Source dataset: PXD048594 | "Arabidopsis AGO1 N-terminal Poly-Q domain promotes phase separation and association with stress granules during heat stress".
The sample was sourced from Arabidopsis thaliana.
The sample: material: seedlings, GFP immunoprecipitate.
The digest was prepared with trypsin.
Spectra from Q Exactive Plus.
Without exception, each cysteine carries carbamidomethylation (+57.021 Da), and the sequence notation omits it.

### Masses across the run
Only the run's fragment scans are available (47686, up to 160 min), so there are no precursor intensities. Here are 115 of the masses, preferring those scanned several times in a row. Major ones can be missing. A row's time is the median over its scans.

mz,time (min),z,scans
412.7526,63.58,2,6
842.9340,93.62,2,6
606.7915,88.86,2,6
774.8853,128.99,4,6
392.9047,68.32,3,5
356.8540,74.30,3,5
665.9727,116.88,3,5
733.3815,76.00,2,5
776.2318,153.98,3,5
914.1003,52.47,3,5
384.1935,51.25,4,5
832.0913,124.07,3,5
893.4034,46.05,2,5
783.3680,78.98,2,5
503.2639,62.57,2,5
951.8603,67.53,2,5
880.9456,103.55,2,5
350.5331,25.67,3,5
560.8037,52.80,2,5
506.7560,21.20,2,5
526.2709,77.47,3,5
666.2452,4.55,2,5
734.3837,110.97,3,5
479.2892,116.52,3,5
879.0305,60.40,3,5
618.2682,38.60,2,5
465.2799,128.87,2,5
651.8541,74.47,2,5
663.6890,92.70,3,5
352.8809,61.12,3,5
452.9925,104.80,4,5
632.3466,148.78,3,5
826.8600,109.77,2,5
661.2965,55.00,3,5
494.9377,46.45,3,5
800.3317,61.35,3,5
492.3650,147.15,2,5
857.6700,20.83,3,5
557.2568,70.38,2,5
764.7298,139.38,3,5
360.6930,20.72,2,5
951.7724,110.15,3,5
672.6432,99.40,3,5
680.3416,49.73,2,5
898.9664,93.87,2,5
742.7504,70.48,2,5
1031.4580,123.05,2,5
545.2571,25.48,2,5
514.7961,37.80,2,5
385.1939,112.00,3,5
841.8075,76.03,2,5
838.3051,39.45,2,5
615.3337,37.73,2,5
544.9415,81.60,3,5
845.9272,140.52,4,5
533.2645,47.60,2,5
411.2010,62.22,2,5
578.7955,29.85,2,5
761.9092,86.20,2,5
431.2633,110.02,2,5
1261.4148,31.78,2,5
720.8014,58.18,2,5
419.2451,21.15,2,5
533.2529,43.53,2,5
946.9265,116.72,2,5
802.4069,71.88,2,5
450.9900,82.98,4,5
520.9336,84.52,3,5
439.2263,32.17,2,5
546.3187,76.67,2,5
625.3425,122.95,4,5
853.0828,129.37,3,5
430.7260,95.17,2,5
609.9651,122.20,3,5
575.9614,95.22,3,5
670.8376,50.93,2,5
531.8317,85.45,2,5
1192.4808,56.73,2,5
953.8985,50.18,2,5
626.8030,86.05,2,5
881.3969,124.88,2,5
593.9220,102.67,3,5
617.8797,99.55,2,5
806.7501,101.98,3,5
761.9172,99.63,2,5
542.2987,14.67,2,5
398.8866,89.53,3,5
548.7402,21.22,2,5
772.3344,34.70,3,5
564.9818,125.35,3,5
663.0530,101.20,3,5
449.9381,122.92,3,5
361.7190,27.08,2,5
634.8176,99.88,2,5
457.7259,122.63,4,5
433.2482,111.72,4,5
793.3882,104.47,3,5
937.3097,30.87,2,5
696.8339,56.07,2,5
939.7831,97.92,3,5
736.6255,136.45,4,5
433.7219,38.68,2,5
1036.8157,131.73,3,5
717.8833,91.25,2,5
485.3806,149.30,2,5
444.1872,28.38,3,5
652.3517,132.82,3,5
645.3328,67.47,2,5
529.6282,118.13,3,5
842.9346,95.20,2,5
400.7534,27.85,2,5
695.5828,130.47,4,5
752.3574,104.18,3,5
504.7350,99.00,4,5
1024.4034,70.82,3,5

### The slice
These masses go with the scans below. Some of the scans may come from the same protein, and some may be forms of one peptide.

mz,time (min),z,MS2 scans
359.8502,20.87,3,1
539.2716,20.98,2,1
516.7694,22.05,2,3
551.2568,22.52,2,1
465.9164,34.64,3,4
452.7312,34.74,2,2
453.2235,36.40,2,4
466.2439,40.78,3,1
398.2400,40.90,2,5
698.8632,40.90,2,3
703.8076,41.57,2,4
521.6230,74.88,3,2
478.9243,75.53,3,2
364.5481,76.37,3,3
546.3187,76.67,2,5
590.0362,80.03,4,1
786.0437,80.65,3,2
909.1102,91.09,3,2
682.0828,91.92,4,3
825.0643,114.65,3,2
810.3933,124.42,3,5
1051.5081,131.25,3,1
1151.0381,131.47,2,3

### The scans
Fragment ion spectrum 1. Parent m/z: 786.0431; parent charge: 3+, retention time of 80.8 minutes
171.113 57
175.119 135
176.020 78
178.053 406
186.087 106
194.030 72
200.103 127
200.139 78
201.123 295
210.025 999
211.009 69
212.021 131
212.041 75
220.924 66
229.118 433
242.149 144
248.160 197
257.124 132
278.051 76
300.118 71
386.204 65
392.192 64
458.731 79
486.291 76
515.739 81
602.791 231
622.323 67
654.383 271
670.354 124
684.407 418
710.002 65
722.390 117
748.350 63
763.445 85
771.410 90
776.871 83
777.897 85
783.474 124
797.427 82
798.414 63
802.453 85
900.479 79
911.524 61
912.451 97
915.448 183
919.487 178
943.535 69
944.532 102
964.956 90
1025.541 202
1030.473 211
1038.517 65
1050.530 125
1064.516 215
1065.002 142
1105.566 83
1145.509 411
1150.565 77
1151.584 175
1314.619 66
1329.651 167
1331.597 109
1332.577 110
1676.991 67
Top candidate: VEAQGGKGANLWDDGSTHDAVTK (confident)
From: PYK10-binding protein 1 (PBP1, O04314)
Peak labels:
201.123	a2
229.118	b2
248.160	y2
257.124	int AQG
386.204	y7 2+
515.739	y10 2+
670.354	b7
771.410	y7
798.414	b9
912.451	b10
915.448	y9
964.956	y19 2+
1025.541	b11
1030.473	y10
1064.516	y21 2+
1145.509	y11
1331.597	y12

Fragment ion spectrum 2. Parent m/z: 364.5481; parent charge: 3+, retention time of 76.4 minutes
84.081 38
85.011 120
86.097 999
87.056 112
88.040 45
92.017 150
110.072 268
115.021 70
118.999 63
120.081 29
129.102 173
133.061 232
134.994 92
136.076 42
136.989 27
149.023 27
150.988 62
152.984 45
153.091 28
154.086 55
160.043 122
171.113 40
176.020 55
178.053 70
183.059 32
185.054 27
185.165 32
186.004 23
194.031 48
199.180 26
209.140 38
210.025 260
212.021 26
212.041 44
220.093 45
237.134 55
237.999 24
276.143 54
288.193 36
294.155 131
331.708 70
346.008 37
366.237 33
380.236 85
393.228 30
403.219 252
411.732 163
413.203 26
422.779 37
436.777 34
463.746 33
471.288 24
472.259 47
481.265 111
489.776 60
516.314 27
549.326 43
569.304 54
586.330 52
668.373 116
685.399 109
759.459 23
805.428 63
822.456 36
Top candidate: IGVHVRPLSN (confident)
From: PYK10-binding protein 1 (PBP1, O04314)
Peak labels:
86.097	imm. L/I
87.056	imm. N
110.072	imm. H
133.061	y1
171.113	b2
209.140	int VH-CO
220.093	y2
237.134	int VH
294.155	int GVH
331.708	b6 2+
380.236	b7 2+
403.219	y7-NH3 2+
411.732	y7 2+
413.203	y4-NH3
436.777	b8 2+
471.288	b9-H2O 2+
481.265	y9-NH3 2+
489.776	y9 2+
569.304	y5-NH3
586.330	y5
668.373	y6-NH3
685.399	y6
759.459	b7
805.428	y7-NH3
822.456	y7

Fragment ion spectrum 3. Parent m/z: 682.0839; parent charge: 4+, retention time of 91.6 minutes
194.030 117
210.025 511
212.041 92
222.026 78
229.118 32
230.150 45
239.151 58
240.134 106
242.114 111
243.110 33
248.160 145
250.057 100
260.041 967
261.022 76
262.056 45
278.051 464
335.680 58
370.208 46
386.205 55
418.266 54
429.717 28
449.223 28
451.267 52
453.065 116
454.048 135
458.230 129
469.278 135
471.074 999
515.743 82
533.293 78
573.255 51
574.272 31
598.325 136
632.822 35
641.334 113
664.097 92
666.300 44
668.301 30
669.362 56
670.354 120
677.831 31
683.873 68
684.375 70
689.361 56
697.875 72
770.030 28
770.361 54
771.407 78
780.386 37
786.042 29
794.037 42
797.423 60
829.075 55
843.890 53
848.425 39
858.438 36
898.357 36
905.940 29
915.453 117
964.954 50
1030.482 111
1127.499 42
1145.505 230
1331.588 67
Compared with scan 1, this peptide measures about 369.20 Da heavier. Shared peaks include that scan's y7, y7 2+, y9, y10, y10 2+, y11, y12 and y19 2+. Moved by the same mass: scan 1's b2 to 598.325 (b5 here).
Top candidate: [Acetyl]-AQKVEAQGGKGANLWDDGSTHDAVTK (confident)
From: PYK10-binding protein 1 (PBP1, O04314)
Peak labels:
230.150	y2-H2O
242.114	b2
243.110	int QGG
248.160	y2
335.680	y6 2+
370.208	b3
386.205	y7 2+
418.266	y4
429.717	y8 2+
449.223	y9-H2O 2+
451.267	b4-H2O
458.230	y9 2+
469.278	b4
515.743	y10 2+
533.293	y5
573.255	y11 2+
598.325	b5
632.822	b13-NH3 2+
641.334	b13 2+
666.300	y12 2+
669.362	b6
670.354	y6
677.831	precursor-NH3 4+
689.361	b14-NH3 2+
697.875	b14 2+
770.030	b22 3+
770.361	b22 3+ iso1
771.407	y7
780.386	b7-NH3
786.042	y23 3+
797.423	b7
843.890	y16 2+
848.425	b16 2+
858.438	y8
905.940	b17 2+
915.453	y9
964.954	y19 2+
1030.482	y10
1127.499	y11-H2O
1145.505	y11
1331.588	y12

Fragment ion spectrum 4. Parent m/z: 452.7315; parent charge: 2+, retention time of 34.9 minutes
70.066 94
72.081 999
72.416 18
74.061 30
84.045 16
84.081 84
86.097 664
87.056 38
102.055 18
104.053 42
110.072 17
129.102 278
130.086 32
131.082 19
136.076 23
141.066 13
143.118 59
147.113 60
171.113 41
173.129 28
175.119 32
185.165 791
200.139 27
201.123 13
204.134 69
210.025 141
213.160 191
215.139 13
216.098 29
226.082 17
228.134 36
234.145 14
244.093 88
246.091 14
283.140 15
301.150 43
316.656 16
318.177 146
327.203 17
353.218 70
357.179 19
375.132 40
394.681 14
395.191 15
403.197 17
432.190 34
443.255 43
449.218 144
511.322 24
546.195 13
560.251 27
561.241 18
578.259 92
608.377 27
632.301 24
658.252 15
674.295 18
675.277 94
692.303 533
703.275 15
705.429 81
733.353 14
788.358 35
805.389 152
Top candidate: VLNEMNGK (confident)
From: Polyadenylate-binding protein 4 (PAB4, O22173)
Peak labels:
72.081	imm. V
84.045	imm. E-H2O
84.081	imm. K-NH3
86.097	imm. L/I
87.056	imm. N
102.055	imm. E
104.053	imm. M
129.102	y1-H2O
130.086	y1-NH3
147.113	y1
185.165	a2
200.139	int LN-CO
204.134	y2
213.160	b2
216.098	int NE-CO
226.082	int NE-H2O
228.134	int LN
244.093	int NE
246.091	int MN
301.150	y3-NH3
318.177	y3
327.203	b3
357.179	int LNE
375.132	int NEM
394.681	y7-NH3 2+
403.197	y7 2+
432.190	y4-NH3
449.218	y4
560.251	y5-H2O
578.259	y5
674.295	y6-H2O
675.277	y6-NH3
692.303	y6
788.358	y7-NH3
805.389	y7

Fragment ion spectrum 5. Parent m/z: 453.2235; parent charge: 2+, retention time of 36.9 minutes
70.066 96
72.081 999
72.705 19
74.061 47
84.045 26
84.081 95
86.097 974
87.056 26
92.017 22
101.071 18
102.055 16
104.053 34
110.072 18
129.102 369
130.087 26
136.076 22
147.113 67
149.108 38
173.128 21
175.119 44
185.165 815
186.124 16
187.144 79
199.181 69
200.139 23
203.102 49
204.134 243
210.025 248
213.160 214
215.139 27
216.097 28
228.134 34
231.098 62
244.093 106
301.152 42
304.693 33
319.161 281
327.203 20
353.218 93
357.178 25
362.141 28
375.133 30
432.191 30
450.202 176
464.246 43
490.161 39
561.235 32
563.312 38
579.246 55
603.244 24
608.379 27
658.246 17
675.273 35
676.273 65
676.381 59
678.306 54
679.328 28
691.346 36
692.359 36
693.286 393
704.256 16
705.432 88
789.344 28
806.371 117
Against scan 4, this peptide measures about 0.98 Da heavier. The peaks in common include scan 4's b2, b3, y1 and y2. Moved by the same mass: scan 4's y3 to 319.161, y4 to 450.202, y5 to 579.246, y6 to 693.286, y7 to 806.371.
Top candidate: VLNEMN[Deamidated]GK (confident)
From: Polyadenylate-binding protein 4 (PAB4, O22173)
Peak labels:
72.081	imm. V
84.045	imm. E-H2O
84.081	imm. K-NH3
86.097	imm. L/I
87.056	imm. N
102.055	imm. E
104.053	imm. M
129.102	y1-H2O
130.087	y1-NH3
147.113	y1
185.165	a2
186.124	y2-H2O
200.139	int LN-CO
204.134	y2
213.160	b2
216.097	int NE-CO
228.134	int LN
244.093	int NE
301.152	y3-H2O
319.161	y3
327.203	b3
357.178	int LNE
375.133	int NEM
432.191	y4-H2O
450.202	y4
490.161	int NEMN[Deamidated]
561.235	y5-H2O
579.246	y5
675.273	y6-H2O
693.286	y6
789.344	y7-NH3
806.371	y7

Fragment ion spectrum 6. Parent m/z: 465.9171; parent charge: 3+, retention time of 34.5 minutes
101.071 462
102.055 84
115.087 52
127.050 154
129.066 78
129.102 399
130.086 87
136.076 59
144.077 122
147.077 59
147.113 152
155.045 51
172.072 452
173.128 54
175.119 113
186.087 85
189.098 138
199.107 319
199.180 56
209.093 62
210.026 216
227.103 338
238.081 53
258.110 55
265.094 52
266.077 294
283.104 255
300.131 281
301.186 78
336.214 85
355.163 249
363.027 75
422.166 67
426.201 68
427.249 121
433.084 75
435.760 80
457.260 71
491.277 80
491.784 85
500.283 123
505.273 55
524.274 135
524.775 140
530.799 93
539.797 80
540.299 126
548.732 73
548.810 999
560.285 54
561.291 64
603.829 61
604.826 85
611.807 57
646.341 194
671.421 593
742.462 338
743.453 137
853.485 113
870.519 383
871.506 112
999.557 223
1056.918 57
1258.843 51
Top candidate: NGQPEQAPLRGTK (confident)
From: PYK10-binding protein 1 (PBP1, O04314)
Peak labels:
101.071	imm. Q
102.055	imm. E
129.102	y1-H2O
130.086	y1-NH3
144.077	a2
147.113	y1
155.045	b2-NH3
172.072	b2
186.087	int GQ
199.107	int PE-CO
209.093	int PE-H2O
227.103	int PE
258.110	int EQ
283.104	b3-NH3
300.131	b3
336.214	y6 2+
355.163	int QPE
426.201	int PEQA
427.249	y8-NH3 2+
435.760	y8 2+
491.277	y9-H2O 2+
500.283	y9 2+
540.299	y10-NH3 2+
548.810	y10 2+
603.829	y11-H2O 2+
671.421	y6
742.462	y7
853.485	y8-NH3
870.519	y8
999.557	y9

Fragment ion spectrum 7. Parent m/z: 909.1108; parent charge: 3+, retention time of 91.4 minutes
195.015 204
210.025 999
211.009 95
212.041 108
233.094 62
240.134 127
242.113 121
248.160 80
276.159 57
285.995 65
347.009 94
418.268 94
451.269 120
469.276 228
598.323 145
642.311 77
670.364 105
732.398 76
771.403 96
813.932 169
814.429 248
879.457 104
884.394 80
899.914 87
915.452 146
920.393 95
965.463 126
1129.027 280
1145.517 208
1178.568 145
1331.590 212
The same neutral mass as scan 3, at another charge and at about the same time. Shared peaks include that scan's b5, y2, y4, y6, y7, y9, y11 and y12.
Top candidate: [Acetyl]-AQKVEAQGGKGANLWDDGSTHDAVTK (fairly confident)
From: PYK10-binding protein 1 (PBP1, O04314)
Peak labels:
242.113	b2
248.160	y2
418.268	y4
451.269	b4-H2O
469.276	b4
598.323	b5
670.364	y6
771.403	y7
915.452	y9
1129.027	y22 2+
1145.517	y11
1178.568	y23 2+
1331.590	y12

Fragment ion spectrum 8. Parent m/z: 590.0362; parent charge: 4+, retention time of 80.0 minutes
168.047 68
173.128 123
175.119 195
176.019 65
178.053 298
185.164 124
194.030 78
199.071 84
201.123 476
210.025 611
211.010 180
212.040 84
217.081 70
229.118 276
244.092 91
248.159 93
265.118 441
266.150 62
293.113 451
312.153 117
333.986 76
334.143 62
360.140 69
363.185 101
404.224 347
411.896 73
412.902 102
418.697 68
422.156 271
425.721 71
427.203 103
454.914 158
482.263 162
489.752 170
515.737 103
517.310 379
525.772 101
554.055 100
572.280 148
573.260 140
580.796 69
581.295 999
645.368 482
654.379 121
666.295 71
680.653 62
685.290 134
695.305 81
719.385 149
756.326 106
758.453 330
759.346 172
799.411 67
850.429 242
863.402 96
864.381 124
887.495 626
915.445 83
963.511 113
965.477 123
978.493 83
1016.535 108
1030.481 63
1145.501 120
Top candidate: VEAQGGKGANLWDDGSTHDAVTK selected as M+1 (fairly confident)
From: PYK10-binding protein 1 (PBP1, O04314)
Peak labels:
201.123	a2
229.118	b2
248.159	y2
515.737	y10 2+
573.260	y11 2+
666.295	y12 2+
915.445	y9
1030.481	y10
1145.501	y11

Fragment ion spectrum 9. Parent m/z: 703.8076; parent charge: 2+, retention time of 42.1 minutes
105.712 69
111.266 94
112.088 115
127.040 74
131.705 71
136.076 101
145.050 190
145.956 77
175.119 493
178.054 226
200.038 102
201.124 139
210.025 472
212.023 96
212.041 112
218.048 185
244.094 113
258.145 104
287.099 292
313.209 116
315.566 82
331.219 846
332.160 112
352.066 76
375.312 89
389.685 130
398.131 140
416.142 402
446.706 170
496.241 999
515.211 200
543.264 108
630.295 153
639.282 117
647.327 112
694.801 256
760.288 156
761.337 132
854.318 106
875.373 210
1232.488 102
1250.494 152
Top candidate: [Acetyl]-SGGGDVNMSGGDRR (confident)
From: Cold shock domain-containing protein 4 (CSP4, Q38896)
Peak labels:
112.088	imm. R-NH3
175.119	y1
244.094	b3
287.099	int GGGD
313.209	y2-H2O
331.219	y2
389.685	y7 2+
398.131	b5-H2O
416.142	b5
446.706	y8 2+
496.241	y9 2+
515.211	b6
543.264	y5-NH3
630.295	y6-NH3
639.282	y13 2+
647.327	y6
694.801	precursor-H2O 2+
760.288	b8
761.337	y7-NH3
875.373	y8-NH3
1232.488	b13

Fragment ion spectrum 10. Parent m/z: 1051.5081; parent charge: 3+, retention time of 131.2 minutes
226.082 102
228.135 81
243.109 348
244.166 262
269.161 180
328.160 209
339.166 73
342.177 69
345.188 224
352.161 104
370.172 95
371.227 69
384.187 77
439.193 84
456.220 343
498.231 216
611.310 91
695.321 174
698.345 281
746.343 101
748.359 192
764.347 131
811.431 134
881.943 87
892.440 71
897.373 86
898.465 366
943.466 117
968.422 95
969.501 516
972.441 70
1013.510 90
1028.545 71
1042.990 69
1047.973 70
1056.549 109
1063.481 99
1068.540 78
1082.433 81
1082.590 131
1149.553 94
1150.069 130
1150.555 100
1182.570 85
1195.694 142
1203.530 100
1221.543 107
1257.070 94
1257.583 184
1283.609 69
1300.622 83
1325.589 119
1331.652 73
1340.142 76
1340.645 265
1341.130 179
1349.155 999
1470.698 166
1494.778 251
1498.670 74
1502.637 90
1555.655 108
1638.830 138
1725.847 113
Top candidate: NVNQPSSQGSEGNKSGSPSDLLASLSINDHL (confident)
From: Polyadenylate-binding protein 4 (PAB4, O22173)
Peak labels:
228.135	int IN
243.109	int NQ
269.161	y2
328.160	b3
342.177	int VNQ
384.187	y3
439.193	b4-NH3
456.220	b4
498.231	y4
611.310	y5
698.345	y6
811.431	y7
898.465	y8
969.501	y9
1068.540	y21-H2O 2+
1082.590	y10
1149.553	y23 2+
1300.622	y26 2+
1340.142	y27-H2O 2+
1340.645	y27-NH3 2+
1349.155	y27 2+
1494.778	y14
1638.830	y16
1725.847	y17

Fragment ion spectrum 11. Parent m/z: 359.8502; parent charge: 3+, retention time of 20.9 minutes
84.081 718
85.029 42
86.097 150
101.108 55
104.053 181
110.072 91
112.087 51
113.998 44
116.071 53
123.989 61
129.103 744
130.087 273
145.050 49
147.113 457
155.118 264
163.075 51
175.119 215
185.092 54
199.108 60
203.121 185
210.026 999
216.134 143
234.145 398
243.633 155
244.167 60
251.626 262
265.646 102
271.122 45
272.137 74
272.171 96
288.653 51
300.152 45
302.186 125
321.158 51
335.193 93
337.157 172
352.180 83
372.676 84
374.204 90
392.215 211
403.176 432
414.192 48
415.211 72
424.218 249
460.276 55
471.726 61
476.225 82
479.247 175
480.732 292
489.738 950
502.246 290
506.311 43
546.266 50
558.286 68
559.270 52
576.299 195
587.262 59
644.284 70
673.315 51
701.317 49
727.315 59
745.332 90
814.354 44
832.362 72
Top candidate: VMRDPSGTSK (confident)
From: Polyadenylate-binding protein 4 (PAB4, O22173)
Peak labels:
84.081	imm. K-NH3
101.108	imm. K
104.053	imm. M
112.087	imm. R-NH3
129.103	y1-H2O
130.087	y1-NH3
147.113	y1
185.092	int PS
203.121	a2
216.134	y2-H2O
234.145	y2
251.626	b4 2+
272.137	int RD
288.653	y6 2+
300.152	b5 2+
335.193	y3
374.204	y4-H2O
392.215	y4
403.176	int MRD
414.192	b8-NH3 2+
415.211	y8-H2O 2+
424.218	y8 2+
479.247	y5
480.732	y9-H2O 2+
489.738	y9 2+
502.246	b4
558.286	y6-H2O
559.270	y6-NH3
576.299	y6
673.315	y7-H2O

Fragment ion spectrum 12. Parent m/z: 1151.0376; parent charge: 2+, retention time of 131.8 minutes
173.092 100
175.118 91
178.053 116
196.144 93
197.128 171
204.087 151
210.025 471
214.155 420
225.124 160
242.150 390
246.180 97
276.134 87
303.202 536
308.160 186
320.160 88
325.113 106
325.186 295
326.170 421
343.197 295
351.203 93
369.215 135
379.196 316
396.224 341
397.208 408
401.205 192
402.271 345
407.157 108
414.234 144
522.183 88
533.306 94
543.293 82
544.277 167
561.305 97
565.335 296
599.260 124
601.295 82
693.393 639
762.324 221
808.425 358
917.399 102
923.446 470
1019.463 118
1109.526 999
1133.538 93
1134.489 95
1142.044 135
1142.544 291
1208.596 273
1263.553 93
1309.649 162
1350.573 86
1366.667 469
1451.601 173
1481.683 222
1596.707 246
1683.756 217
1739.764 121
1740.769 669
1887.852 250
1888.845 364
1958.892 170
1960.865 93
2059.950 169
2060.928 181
Top candidate: QLTAFGSDDGTVWDDGAYVGVK (confident)
From: PYK10-binding protein 1 (PBP1, O04314)
Peak labels:
173.092	int TA
214.155	a2
225.124	b2-NH3
242.150	b2
246.180	y2
276.134	int AFG
303.202	y3
320.160	int TAF
325.186	b3-H2O
326.170	b3-NH3
343.197	b3
396.224	b4-H2O
397.208	b4-NH3
402.271	y4
407.157	int FGSD
414.234	b4
533.306	a5
543.293	b5-H2O
544.277	b5-NH3
561.305	b5
565.335	y5
601.295	b6-NH3
693.393	y7
808.425	y8
917.399	b9-H2O
923.446	y9
1109.526	y10
1142.044	precursor-H2O 2+
1142.544	precursor-H2O 2+ iso1
1208.596	y11
1309.649	y12
1366.667	y13
1481.683	y14
1596.707	y15
1683.756	y16
1740.769	y17
1887.852	y18
1888.845	y18 iso1
1958.892	y19
2059.950	y20

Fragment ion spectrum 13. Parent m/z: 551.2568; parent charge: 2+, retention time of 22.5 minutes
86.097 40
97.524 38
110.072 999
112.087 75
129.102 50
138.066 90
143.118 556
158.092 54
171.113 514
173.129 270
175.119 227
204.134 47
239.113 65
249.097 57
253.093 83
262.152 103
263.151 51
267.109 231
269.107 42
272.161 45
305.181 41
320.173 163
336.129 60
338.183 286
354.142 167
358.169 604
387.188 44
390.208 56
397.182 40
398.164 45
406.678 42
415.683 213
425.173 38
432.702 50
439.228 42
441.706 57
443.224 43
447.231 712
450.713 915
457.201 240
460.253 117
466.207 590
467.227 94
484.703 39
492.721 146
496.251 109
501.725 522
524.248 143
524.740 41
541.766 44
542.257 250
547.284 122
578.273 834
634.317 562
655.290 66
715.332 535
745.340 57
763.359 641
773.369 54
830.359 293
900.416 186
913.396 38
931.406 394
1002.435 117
Top candidate: VATDHMGQSR (confident)
From: Polyadenylate-binding protein 4 (PAB4, O22173)
Peak labels:
110.072	imm. H
112.087	imm. R-NH3
143.118	a2
158.092	y1-NH3
171.113	b2
175.119	y1
253.093	int DH
262.152	y2
269.107	int HM
272.161	b3
336.129	int TDH-H2O
354.142	int TDH
358.169	y6 2+
387.188	b4
390.208	y3
406.678	y7-H2O 2+
415.683	y7 2+
447.231	y4
457.201	y8-H2O 2+
466.207	y8 2+
492.721	y9-H2O 2+
496.251	a5
501.725	y9 2+
524.248	b5
542.257	precursor-H2O 2+
578.273	y5
655.290	b6
715.332	y6
830.359	y7
913.396	y8-H2O
931.406	y8
1002.435	y9
Probably co-isolated: SLHESSPSTR (2+), giving b3 338.183, y4 460.253, b4 467.227, y5 547.284, y6 634.317, y7 763.359, y8 900.416

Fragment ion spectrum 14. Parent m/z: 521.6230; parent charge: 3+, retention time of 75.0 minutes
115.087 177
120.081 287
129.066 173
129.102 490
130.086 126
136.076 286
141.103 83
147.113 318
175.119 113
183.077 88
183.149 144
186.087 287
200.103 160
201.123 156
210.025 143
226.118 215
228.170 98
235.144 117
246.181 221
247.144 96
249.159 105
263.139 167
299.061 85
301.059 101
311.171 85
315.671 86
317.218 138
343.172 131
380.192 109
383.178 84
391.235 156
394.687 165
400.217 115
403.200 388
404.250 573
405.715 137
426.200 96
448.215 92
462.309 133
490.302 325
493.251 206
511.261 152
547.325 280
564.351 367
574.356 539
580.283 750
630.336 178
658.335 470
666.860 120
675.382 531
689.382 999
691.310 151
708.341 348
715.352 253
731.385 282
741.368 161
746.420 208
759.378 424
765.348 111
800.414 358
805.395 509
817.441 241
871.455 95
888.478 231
Top candidate: KVYVGQAQDGISAVK (confident)
From: PYK10-binding protein 1 (PBP1, O04314) (or a close relative)
Peak labels:
129.102	y1-H2O
130.086	y1-NH3
136.076	imm. Y
147.113	y1
228.170	b2
246.181	y2
317.218	y3
391.235	b3
400.217	y8-H2O 2+
404.250	y4
462.309	a4
490.302	b4
547.325	b5
574.356	y6
675.382	b6
689.382	y7
746.420	b7
800.414	y8-NH3
817.441	y8
871.455	y9-NH3
888.478	y9
Probably co-isolated: GERPAFTPQSGNFR (3+), giving y1 175.119, b3 343.172, y4 493.251, b5 511.261, y5 580.283, b6 658.335, y6 708.341, b7 759.378, y7 805.395

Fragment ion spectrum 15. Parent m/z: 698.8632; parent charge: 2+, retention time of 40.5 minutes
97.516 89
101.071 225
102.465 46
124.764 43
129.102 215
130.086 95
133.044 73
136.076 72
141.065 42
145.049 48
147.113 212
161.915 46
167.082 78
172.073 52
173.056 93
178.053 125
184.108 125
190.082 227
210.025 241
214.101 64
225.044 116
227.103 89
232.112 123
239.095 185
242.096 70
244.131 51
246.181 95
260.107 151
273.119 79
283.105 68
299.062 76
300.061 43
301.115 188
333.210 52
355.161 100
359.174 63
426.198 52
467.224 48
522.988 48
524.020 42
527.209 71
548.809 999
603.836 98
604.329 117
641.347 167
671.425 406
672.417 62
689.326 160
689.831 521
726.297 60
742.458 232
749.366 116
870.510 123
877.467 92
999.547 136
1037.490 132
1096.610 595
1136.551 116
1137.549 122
Relative to scan 6, this peptide measures about 0.98 Da heavier. The peaks in common include scan 6's y1, y6, y7, y8, y9 and y10 2+. Shifted by that mass: that scan's b2 to 173.056, b3 to 301.115.
Top candidate: N[Deamidated]GQPEQAPLRGTK (confident)
From: PYK10-binding protein 1 (PBP1, O04314)
Peak labels:
101.071	imm. Q
129.102	y1-H2O
130.086	y1-NH3
147.113	y1
173.056	b2
227.103	int PE
273.119	a3
283.105	b3-H2O
301.115	b3
355.161	int QPE
426.198	int PEQA
527.209	b5
548.809	y10 2+
603.836	y11-H2O 2+
604.329	y11-NH3 2+
641.347	y12 2+
671.425	y6
726.297	b7
742.458	y7
870.510	y8
999.547	y9
1096.610	y10

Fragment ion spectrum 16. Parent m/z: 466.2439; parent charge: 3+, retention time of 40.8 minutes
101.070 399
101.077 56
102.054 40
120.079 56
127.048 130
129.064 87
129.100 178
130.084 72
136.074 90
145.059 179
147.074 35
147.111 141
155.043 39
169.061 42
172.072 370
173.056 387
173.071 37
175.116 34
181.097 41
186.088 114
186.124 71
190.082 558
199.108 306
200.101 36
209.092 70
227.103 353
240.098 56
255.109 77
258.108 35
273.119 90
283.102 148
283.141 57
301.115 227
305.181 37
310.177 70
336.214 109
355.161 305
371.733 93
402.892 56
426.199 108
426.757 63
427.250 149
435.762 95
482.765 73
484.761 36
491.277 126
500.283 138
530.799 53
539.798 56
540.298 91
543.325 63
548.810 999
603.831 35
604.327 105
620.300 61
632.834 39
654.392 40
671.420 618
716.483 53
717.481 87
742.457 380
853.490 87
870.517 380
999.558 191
The same neutral mass as scan 15, at another charge and at about the same time. Recurring here: that scan's b2, b3, y1, y6, y7, y8, y9 and y10 2+.
Top candidate: N[Deamidated]GQPEQAPLRGTK (fairly confident)
From: PYK10-binding protein 1 (PBP1, O04314)
Peak labels:
101.070	imm. Q
102.054	imm. E
130.084	y1-NH3
145.059	a2
147.111	y1
155.043	b2-H2O
173.056	b2
186.088	int GQ
199.108	int PE-CO
200.101	int QA
209.092	int PE-H2O
227.103	int PE
240.098	int EQ-H2O
258.108	int EQ
273.119	a3
283.102	b3-H2O
283.141	int GQP
301.115	b3
305.181	y3
336.214	y6 2+
355.161	int QPE
371.733	y7 2+
426.199	int PEQA
426.757	y8-H2O 2+
427.250	y8-NH3 2+
435.762	y8 2+
491.277	y9-H2O 2+
500.283	y9 2+
540.298	y10-NH3 2+
548.810	y10 2+
603.831	y11-H2O 2+
604.327	y11-NH3 2+
632.834	y12-NH3 2+
654.392	y6-NH3
671.420	y6
742.457	y7
853.490	y8-NH3
870.517	y8
999.558	y9

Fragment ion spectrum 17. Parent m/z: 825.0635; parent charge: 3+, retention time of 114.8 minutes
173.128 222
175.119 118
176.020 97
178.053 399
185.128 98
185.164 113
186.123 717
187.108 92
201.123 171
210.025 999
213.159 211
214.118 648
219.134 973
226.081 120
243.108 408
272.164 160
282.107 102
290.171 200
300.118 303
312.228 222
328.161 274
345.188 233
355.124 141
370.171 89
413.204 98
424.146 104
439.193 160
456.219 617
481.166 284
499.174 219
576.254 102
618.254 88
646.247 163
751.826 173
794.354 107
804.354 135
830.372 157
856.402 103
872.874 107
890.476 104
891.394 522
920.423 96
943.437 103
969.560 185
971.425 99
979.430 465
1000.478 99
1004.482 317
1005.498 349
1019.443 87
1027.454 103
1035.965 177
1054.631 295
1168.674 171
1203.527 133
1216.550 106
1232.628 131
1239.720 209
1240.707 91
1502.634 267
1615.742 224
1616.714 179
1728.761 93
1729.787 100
Compared with scan 10, this peptide measures about 679.33 Da lighter. Shared peaks include scan 10's b3 and b4. Moved by the same mass: that scan's y8 to 219.134 (y2 here), y9 to 290.171 (y3 here).
Top candidate: NVNQPSSQGSEGNKSGSPSDLLASL (fairly confident)
From: Polyadenylate-binding protein 4 (PAB4, O22173)
Peak labels:
186.123	a2
201.123	y2-H2O
214.118	b2
219.134	y2
282.107	int PSD-H2O
290.171	y3
300.118	int PSD
328.161	b3
413.204	int PSDL
439.193	b4-NH3
456.219	b4
979.430	b20 2+
1000.478	y21-H2O 2+
1027.454	b21-NH3 2+
1035.965	b21 2+

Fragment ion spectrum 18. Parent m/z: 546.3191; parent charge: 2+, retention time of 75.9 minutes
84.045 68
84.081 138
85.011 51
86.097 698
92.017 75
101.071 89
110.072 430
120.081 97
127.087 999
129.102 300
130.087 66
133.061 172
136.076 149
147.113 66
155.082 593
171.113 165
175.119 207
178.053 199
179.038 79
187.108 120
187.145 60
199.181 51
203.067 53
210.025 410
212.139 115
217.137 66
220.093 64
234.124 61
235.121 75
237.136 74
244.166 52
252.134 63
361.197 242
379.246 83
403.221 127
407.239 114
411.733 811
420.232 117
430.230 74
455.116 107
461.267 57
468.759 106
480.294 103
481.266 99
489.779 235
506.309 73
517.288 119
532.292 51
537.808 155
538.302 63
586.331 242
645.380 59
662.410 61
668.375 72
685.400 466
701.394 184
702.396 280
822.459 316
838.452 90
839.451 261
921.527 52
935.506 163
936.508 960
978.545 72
The same neutral mass as scan 2, at another charge and at about the same time. Shared peaks include that scan's b2, y1, y2, y5, y6, y7, y7 2+ and y9 2+.
Top candidate: IGVHVRPLSN (confident)
From: PYK10-binding protein 1 (PBP1, O04314)
Peak labels:
86.097	imm. L/I
110.072	imm. H
133.061	y1
171.113	b2
203.067	y2-NH3
220.093	y2
237.136	int VH
379.246	a4
403.221	y7-NH3 2+
407.239	b4
411.733	y7 2+
430.230	y4
461.267	y8 2+
480.294	b9 2+
481.266	y9-NH3 2+
489.779	y9 2+
506.309	b5
537.808	precursor-NH3 2+
586.331	y5
645.380	b6-NH3
662.410	b6
668.375	y6-NH3
685.400	y6
822.459	y7
921.527	y8
978.545	y9

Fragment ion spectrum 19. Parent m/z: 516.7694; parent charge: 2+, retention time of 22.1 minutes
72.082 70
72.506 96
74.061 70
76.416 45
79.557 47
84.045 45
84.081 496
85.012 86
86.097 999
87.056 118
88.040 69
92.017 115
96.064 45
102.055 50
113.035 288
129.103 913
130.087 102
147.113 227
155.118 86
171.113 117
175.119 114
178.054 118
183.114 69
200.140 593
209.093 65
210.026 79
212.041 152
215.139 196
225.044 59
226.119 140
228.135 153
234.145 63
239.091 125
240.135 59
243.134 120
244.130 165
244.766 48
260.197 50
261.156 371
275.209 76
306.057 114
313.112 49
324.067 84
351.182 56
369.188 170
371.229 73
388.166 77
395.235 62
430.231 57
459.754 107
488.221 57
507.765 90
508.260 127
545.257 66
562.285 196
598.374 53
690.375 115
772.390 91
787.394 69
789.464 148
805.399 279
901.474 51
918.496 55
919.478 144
Top candidate: NLDKSVDNK (confident)
From: Polyadenylate-binding protein 4 (PAB4, O22173)
Peak labels:
72.082	imm. V
84.081	imm. K-NH3
86.097	imm. L/I
87.056	a1
88.040	imm. D
129.103	y1-H2O
130.087	y1-NH3
147.113	y1
200.140	a2
228.135	b2
244.130	y2-NH3
261.156	y2
430.231	int DKSV
459.754	y8 2+
507.765	precursor-H2O 2+
508.260	precursor-NH3 2+
545.257	y5-NH3
562.285	y5
690.375	y6
772.390	b7
787.394	y7-H2O
805.399	y7
901.474	y8-NH3
918.496	y8

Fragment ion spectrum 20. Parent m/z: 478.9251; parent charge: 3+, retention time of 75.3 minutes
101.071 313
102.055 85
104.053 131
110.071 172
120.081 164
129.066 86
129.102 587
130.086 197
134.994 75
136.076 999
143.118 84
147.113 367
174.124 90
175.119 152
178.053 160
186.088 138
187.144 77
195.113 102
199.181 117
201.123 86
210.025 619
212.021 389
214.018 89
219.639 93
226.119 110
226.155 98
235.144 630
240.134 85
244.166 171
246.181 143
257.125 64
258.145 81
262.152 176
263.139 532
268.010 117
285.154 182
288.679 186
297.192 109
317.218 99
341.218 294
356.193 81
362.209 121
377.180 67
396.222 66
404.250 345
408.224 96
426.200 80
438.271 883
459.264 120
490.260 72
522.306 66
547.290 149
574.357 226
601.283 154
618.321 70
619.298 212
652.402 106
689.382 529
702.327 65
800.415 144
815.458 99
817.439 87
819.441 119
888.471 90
Compared with scan 14, this peptide measures about 128.09 Da lighter. Shared peaks include that scan's y1, y2, y3, y4, y6, y7, y8 and y9. Moved by the same mass: scan 14's b3 to 263.139 (b2 here), b4 to 362.209 (b3 here), b6 to 547.290 (b5 here), b7 to 618.321 (b6 here).
Top candidate: VYVGQAQDGISAVK (confident)
From: PYK10-binding protein 1 (PBP1, O04314) (or a close relative)
Peak labels:
101.071	imm. Q
129.102	y1-H2O
130.086	y1-NH3
136.076	imm. Y
147.113	y1
235.144	a2
240.134	int GIS-H2O
246.181	y2
257.125	int GQA
258.145	int GIS
263.139	b2
285.154	int VGQ
317.218	y3
356.193	int VGQA
362.209	b3
404.250	y4
547.290	b5
574.357	y6
618.321	b6
689.382	y7
800.415	y8-NH3
817.439	y8
888.471	y9

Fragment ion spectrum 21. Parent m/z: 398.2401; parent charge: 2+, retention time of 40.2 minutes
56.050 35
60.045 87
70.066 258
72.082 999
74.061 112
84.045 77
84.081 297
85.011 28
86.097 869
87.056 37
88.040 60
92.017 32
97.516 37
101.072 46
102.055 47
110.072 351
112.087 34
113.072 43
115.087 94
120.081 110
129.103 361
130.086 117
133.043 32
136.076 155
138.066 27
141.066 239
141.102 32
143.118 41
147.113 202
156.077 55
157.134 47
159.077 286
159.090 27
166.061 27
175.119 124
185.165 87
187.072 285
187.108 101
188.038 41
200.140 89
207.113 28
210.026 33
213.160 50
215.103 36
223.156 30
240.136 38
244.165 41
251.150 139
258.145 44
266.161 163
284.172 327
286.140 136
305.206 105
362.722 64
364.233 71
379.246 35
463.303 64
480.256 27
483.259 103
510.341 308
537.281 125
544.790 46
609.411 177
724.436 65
Top candidate: ADVLLHK (confident)
From: PYK10-binding protein 1 (PBP1, O04314)
Peak labels:
72.082	imm. V
84.081	imm. K-NH3
86.097	imm. L/I
88.040	imm. D
110.072	imm. H
129.103	y1-H2O
130.086	y1-NH3
147.113	y1
159.077	a2
185.165	int VL-CO
187.072	b2
187.108	int DV-CO
213.160	int VL
215.103	int DV
223.156	int LH-CO
251.150	int LH
258.145	a3
266.161	y2-H2O
284.172	y2
286.140	b3
305.206	y5 2+
362.722	y6 2+
364.233	int LLH
379.246	y3-H2O
463.303	int VLLH
510.341	y4
609.411	y5
724.436	y6

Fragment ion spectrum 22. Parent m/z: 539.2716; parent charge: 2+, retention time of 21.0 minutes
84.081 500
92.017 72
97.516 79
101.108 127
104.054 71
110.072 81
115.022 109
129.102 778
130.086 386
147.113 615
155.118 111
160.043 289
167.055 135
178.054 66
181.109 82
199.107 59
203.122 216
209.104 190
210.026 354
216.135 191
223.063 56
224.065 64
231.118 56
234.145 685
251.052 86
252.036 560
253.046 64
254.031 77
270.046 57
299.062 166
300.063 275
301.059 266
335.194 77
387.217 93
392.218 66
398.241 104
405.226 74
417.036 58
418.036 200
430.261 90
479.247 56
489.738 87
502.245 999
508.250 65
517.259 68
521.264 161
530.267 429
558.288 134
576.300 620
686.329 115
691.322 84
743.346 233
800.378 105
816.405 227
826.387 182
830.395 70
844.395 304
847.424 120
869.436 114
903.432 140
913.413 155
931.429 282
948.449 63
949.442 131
The same neutral mass as scan 11, at another charge and at about the same time. Recurring here: that scan's b4, y1, y2, y3, y4, y5, y6 and y9 2+.
Top candidate: VMRDPSGTSK (confident)
From: Polyadenylate-binding protein 4 (PAB4, O22173)
Peak labels:
84.081	imm. K-NH3
101.108	imm. K
104.054	imm. M
129.102	y1-H2O
130.086	y1-NH3
147.113	y1
203.122	a2
216.135	y2-H2O
231.118	b2
234.145	y2
335.194	y3
387.217	b3
392.218	y4
479.247	y5
489.738	y9 2+
502.245	b4
530.267	precursor-H2O 2+
558.288	y6-H2O
576.300	y6
686.329	b6
691.322	y7
743.346	b7
816.405	a8
826.387	b8-H2O
830.395	y8-NH3
844.395	b8
847.424	y8
903.432	a9
913.413	b9-H2O
931.429	b9

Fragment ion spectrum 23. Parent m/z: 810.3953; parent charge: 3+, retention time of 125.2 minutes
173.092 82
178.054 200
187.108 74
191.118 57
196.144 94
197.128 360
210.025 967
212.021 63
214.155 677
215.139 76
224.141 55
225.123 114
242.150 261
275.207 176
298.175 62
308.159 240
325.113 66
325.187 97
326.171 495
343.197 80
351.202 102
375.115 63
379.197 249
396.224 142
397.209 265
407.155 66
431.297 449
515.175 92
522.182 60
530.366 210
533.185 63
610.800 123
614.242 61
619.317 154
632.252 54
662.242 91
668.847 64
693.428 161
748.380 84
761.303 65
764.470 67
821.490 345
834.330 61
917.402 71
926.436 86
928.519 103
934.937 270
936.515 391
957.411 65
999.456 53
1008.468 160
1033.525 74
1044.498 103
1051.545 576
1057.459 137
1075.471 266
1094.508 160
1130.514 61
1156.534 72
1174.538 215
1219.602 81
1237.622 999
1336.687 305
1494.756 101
Compared with scan 12, this peptide measures about 128.10 Da heavier. The peaks in common include scan 12's b2 and b3. Shifted by that mass: that scan's y3 to 431.297 (y4 here), y4 to 530.366 (y5 here), y5 to 693.428 (y6 here), y7 to 821.490 (y8 here), y8 to 936.515 (y9 here).
Top candidate: QLTAFGSDDGTVWDDGAYVGVKK (confident)
From: PYK10-binding protein 1 (PBP1, O04314)
Peak labels:
173.092	int TA
197.128	int LT-H2O
214.155	a2
215.139	int LT
224.141	b2-H2O
225.123	b2-NH3
242.150	b2
275.207	y2
325.187	b3-H2O
326.171	b3-NH3
343.197	b3
375.115	int GSDD
396.224	b4-H2O
397.209	b4-NH3
407.155	int FGSD
431.297	y4
530.366	y5
610.800	y11-NH3 2+
619.317	y11 2+
668.847	y12 2+
693.428	y6
764.470	y7
821.490	y8
917.402	b9-H2O
934.937	y18 2+
936.515	y9
999.456	y19-H2O 2+
1008.468	y19 2+
1033.525	y10-H2O
1051.545	y10
1075.471	b11-H2O
1094.508	y21 2+
1174.538	b12-H2O
1219.602	y11-H2O
1237.622	y11
1336.687	y12
1494.756	y14

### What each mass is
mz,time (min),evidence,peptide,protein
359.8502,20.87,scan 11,VMRDPSGTSK,PAB4
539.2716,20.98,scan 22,VMRDPSGTSK,PAB4
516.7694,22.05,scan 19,NLDKSVDNK,PAB4
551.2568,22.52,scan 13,VATDHMGQSR,PAB4
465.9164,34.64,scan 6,NGQPEQAPLRGTK,PBP1
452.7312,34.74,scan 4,VLNEMNGK,PAB4
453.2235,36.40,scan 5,VLNEMN[Deamidated]GK,PAB4
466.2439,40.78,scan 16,N[Deamidated]GQPEQAPLRGTK,PBP1
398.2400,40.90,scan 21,ADVLLHK,PBP1
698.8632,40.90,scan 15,N[Deamidated]GQPEQAPLRGTK,PBP1
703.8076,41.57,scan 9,[Acetyl]-SGGGDVNMSGGDRR,CSP4
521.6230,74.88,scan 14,KVYVGQAQDGISAVK,PBP1 (or a close relative)
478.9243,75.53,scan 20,VYVGQAQDGISAVK,PBP1 (or a close relative)
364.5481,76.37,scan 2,IGVHVRPLSN,PBP1
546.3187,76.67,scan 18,IGVHVRPLSN,PBP1
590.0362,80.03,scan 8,VEAQGGKGANLWDDGSTHDAVTK selected as M+1,PBP1
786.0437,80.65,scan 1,VEAQGGKGANLWDDGSTHDAVTK,PBP1
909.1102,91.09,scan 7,[Acetyl]-AQKVEAQGGKGANLWDDGSTHDAVTK,PBP1
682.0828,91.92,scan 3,[Acetyl]-AQKVEAQGGKGANLWDDGSTHDAVTK,PBP1
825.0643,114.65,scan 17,NVNQPSSQGSEGNKSGSPSDLLASL,PAB4
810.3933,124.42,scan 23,QLTAFGSDDGTVWDDGAYVGVKK,PBP1
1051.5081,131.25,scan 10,NVNQPSSQGSEGNKSGSPSDLLASLSINDHL,PAB4
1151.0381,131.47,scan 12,QLTAFGSDDGTVWDDGAYVGVK,PBP1

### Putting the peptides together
- Scans 1, 2, 3, 6, 7, 8, 12, 14, 15, 16, 18, 20, 21 and 23: 9 peptides of PYK10-binding protein 1 (PBP1, O04314). These scans cover residues 2-27, 47-59, 154-190 and 282-298 of its 298 residues. 2 of the peptides could also come from a close relative.
- Scans 4, 5, 10, 11, 13, 17, 19 and 22: 6 peptides of Polyadenylate-binding protein 4 (PAB4, O22173). These scans cover residues 140-148, 165-174, 359-368, 384-391 and 632-662 of its 662 residues.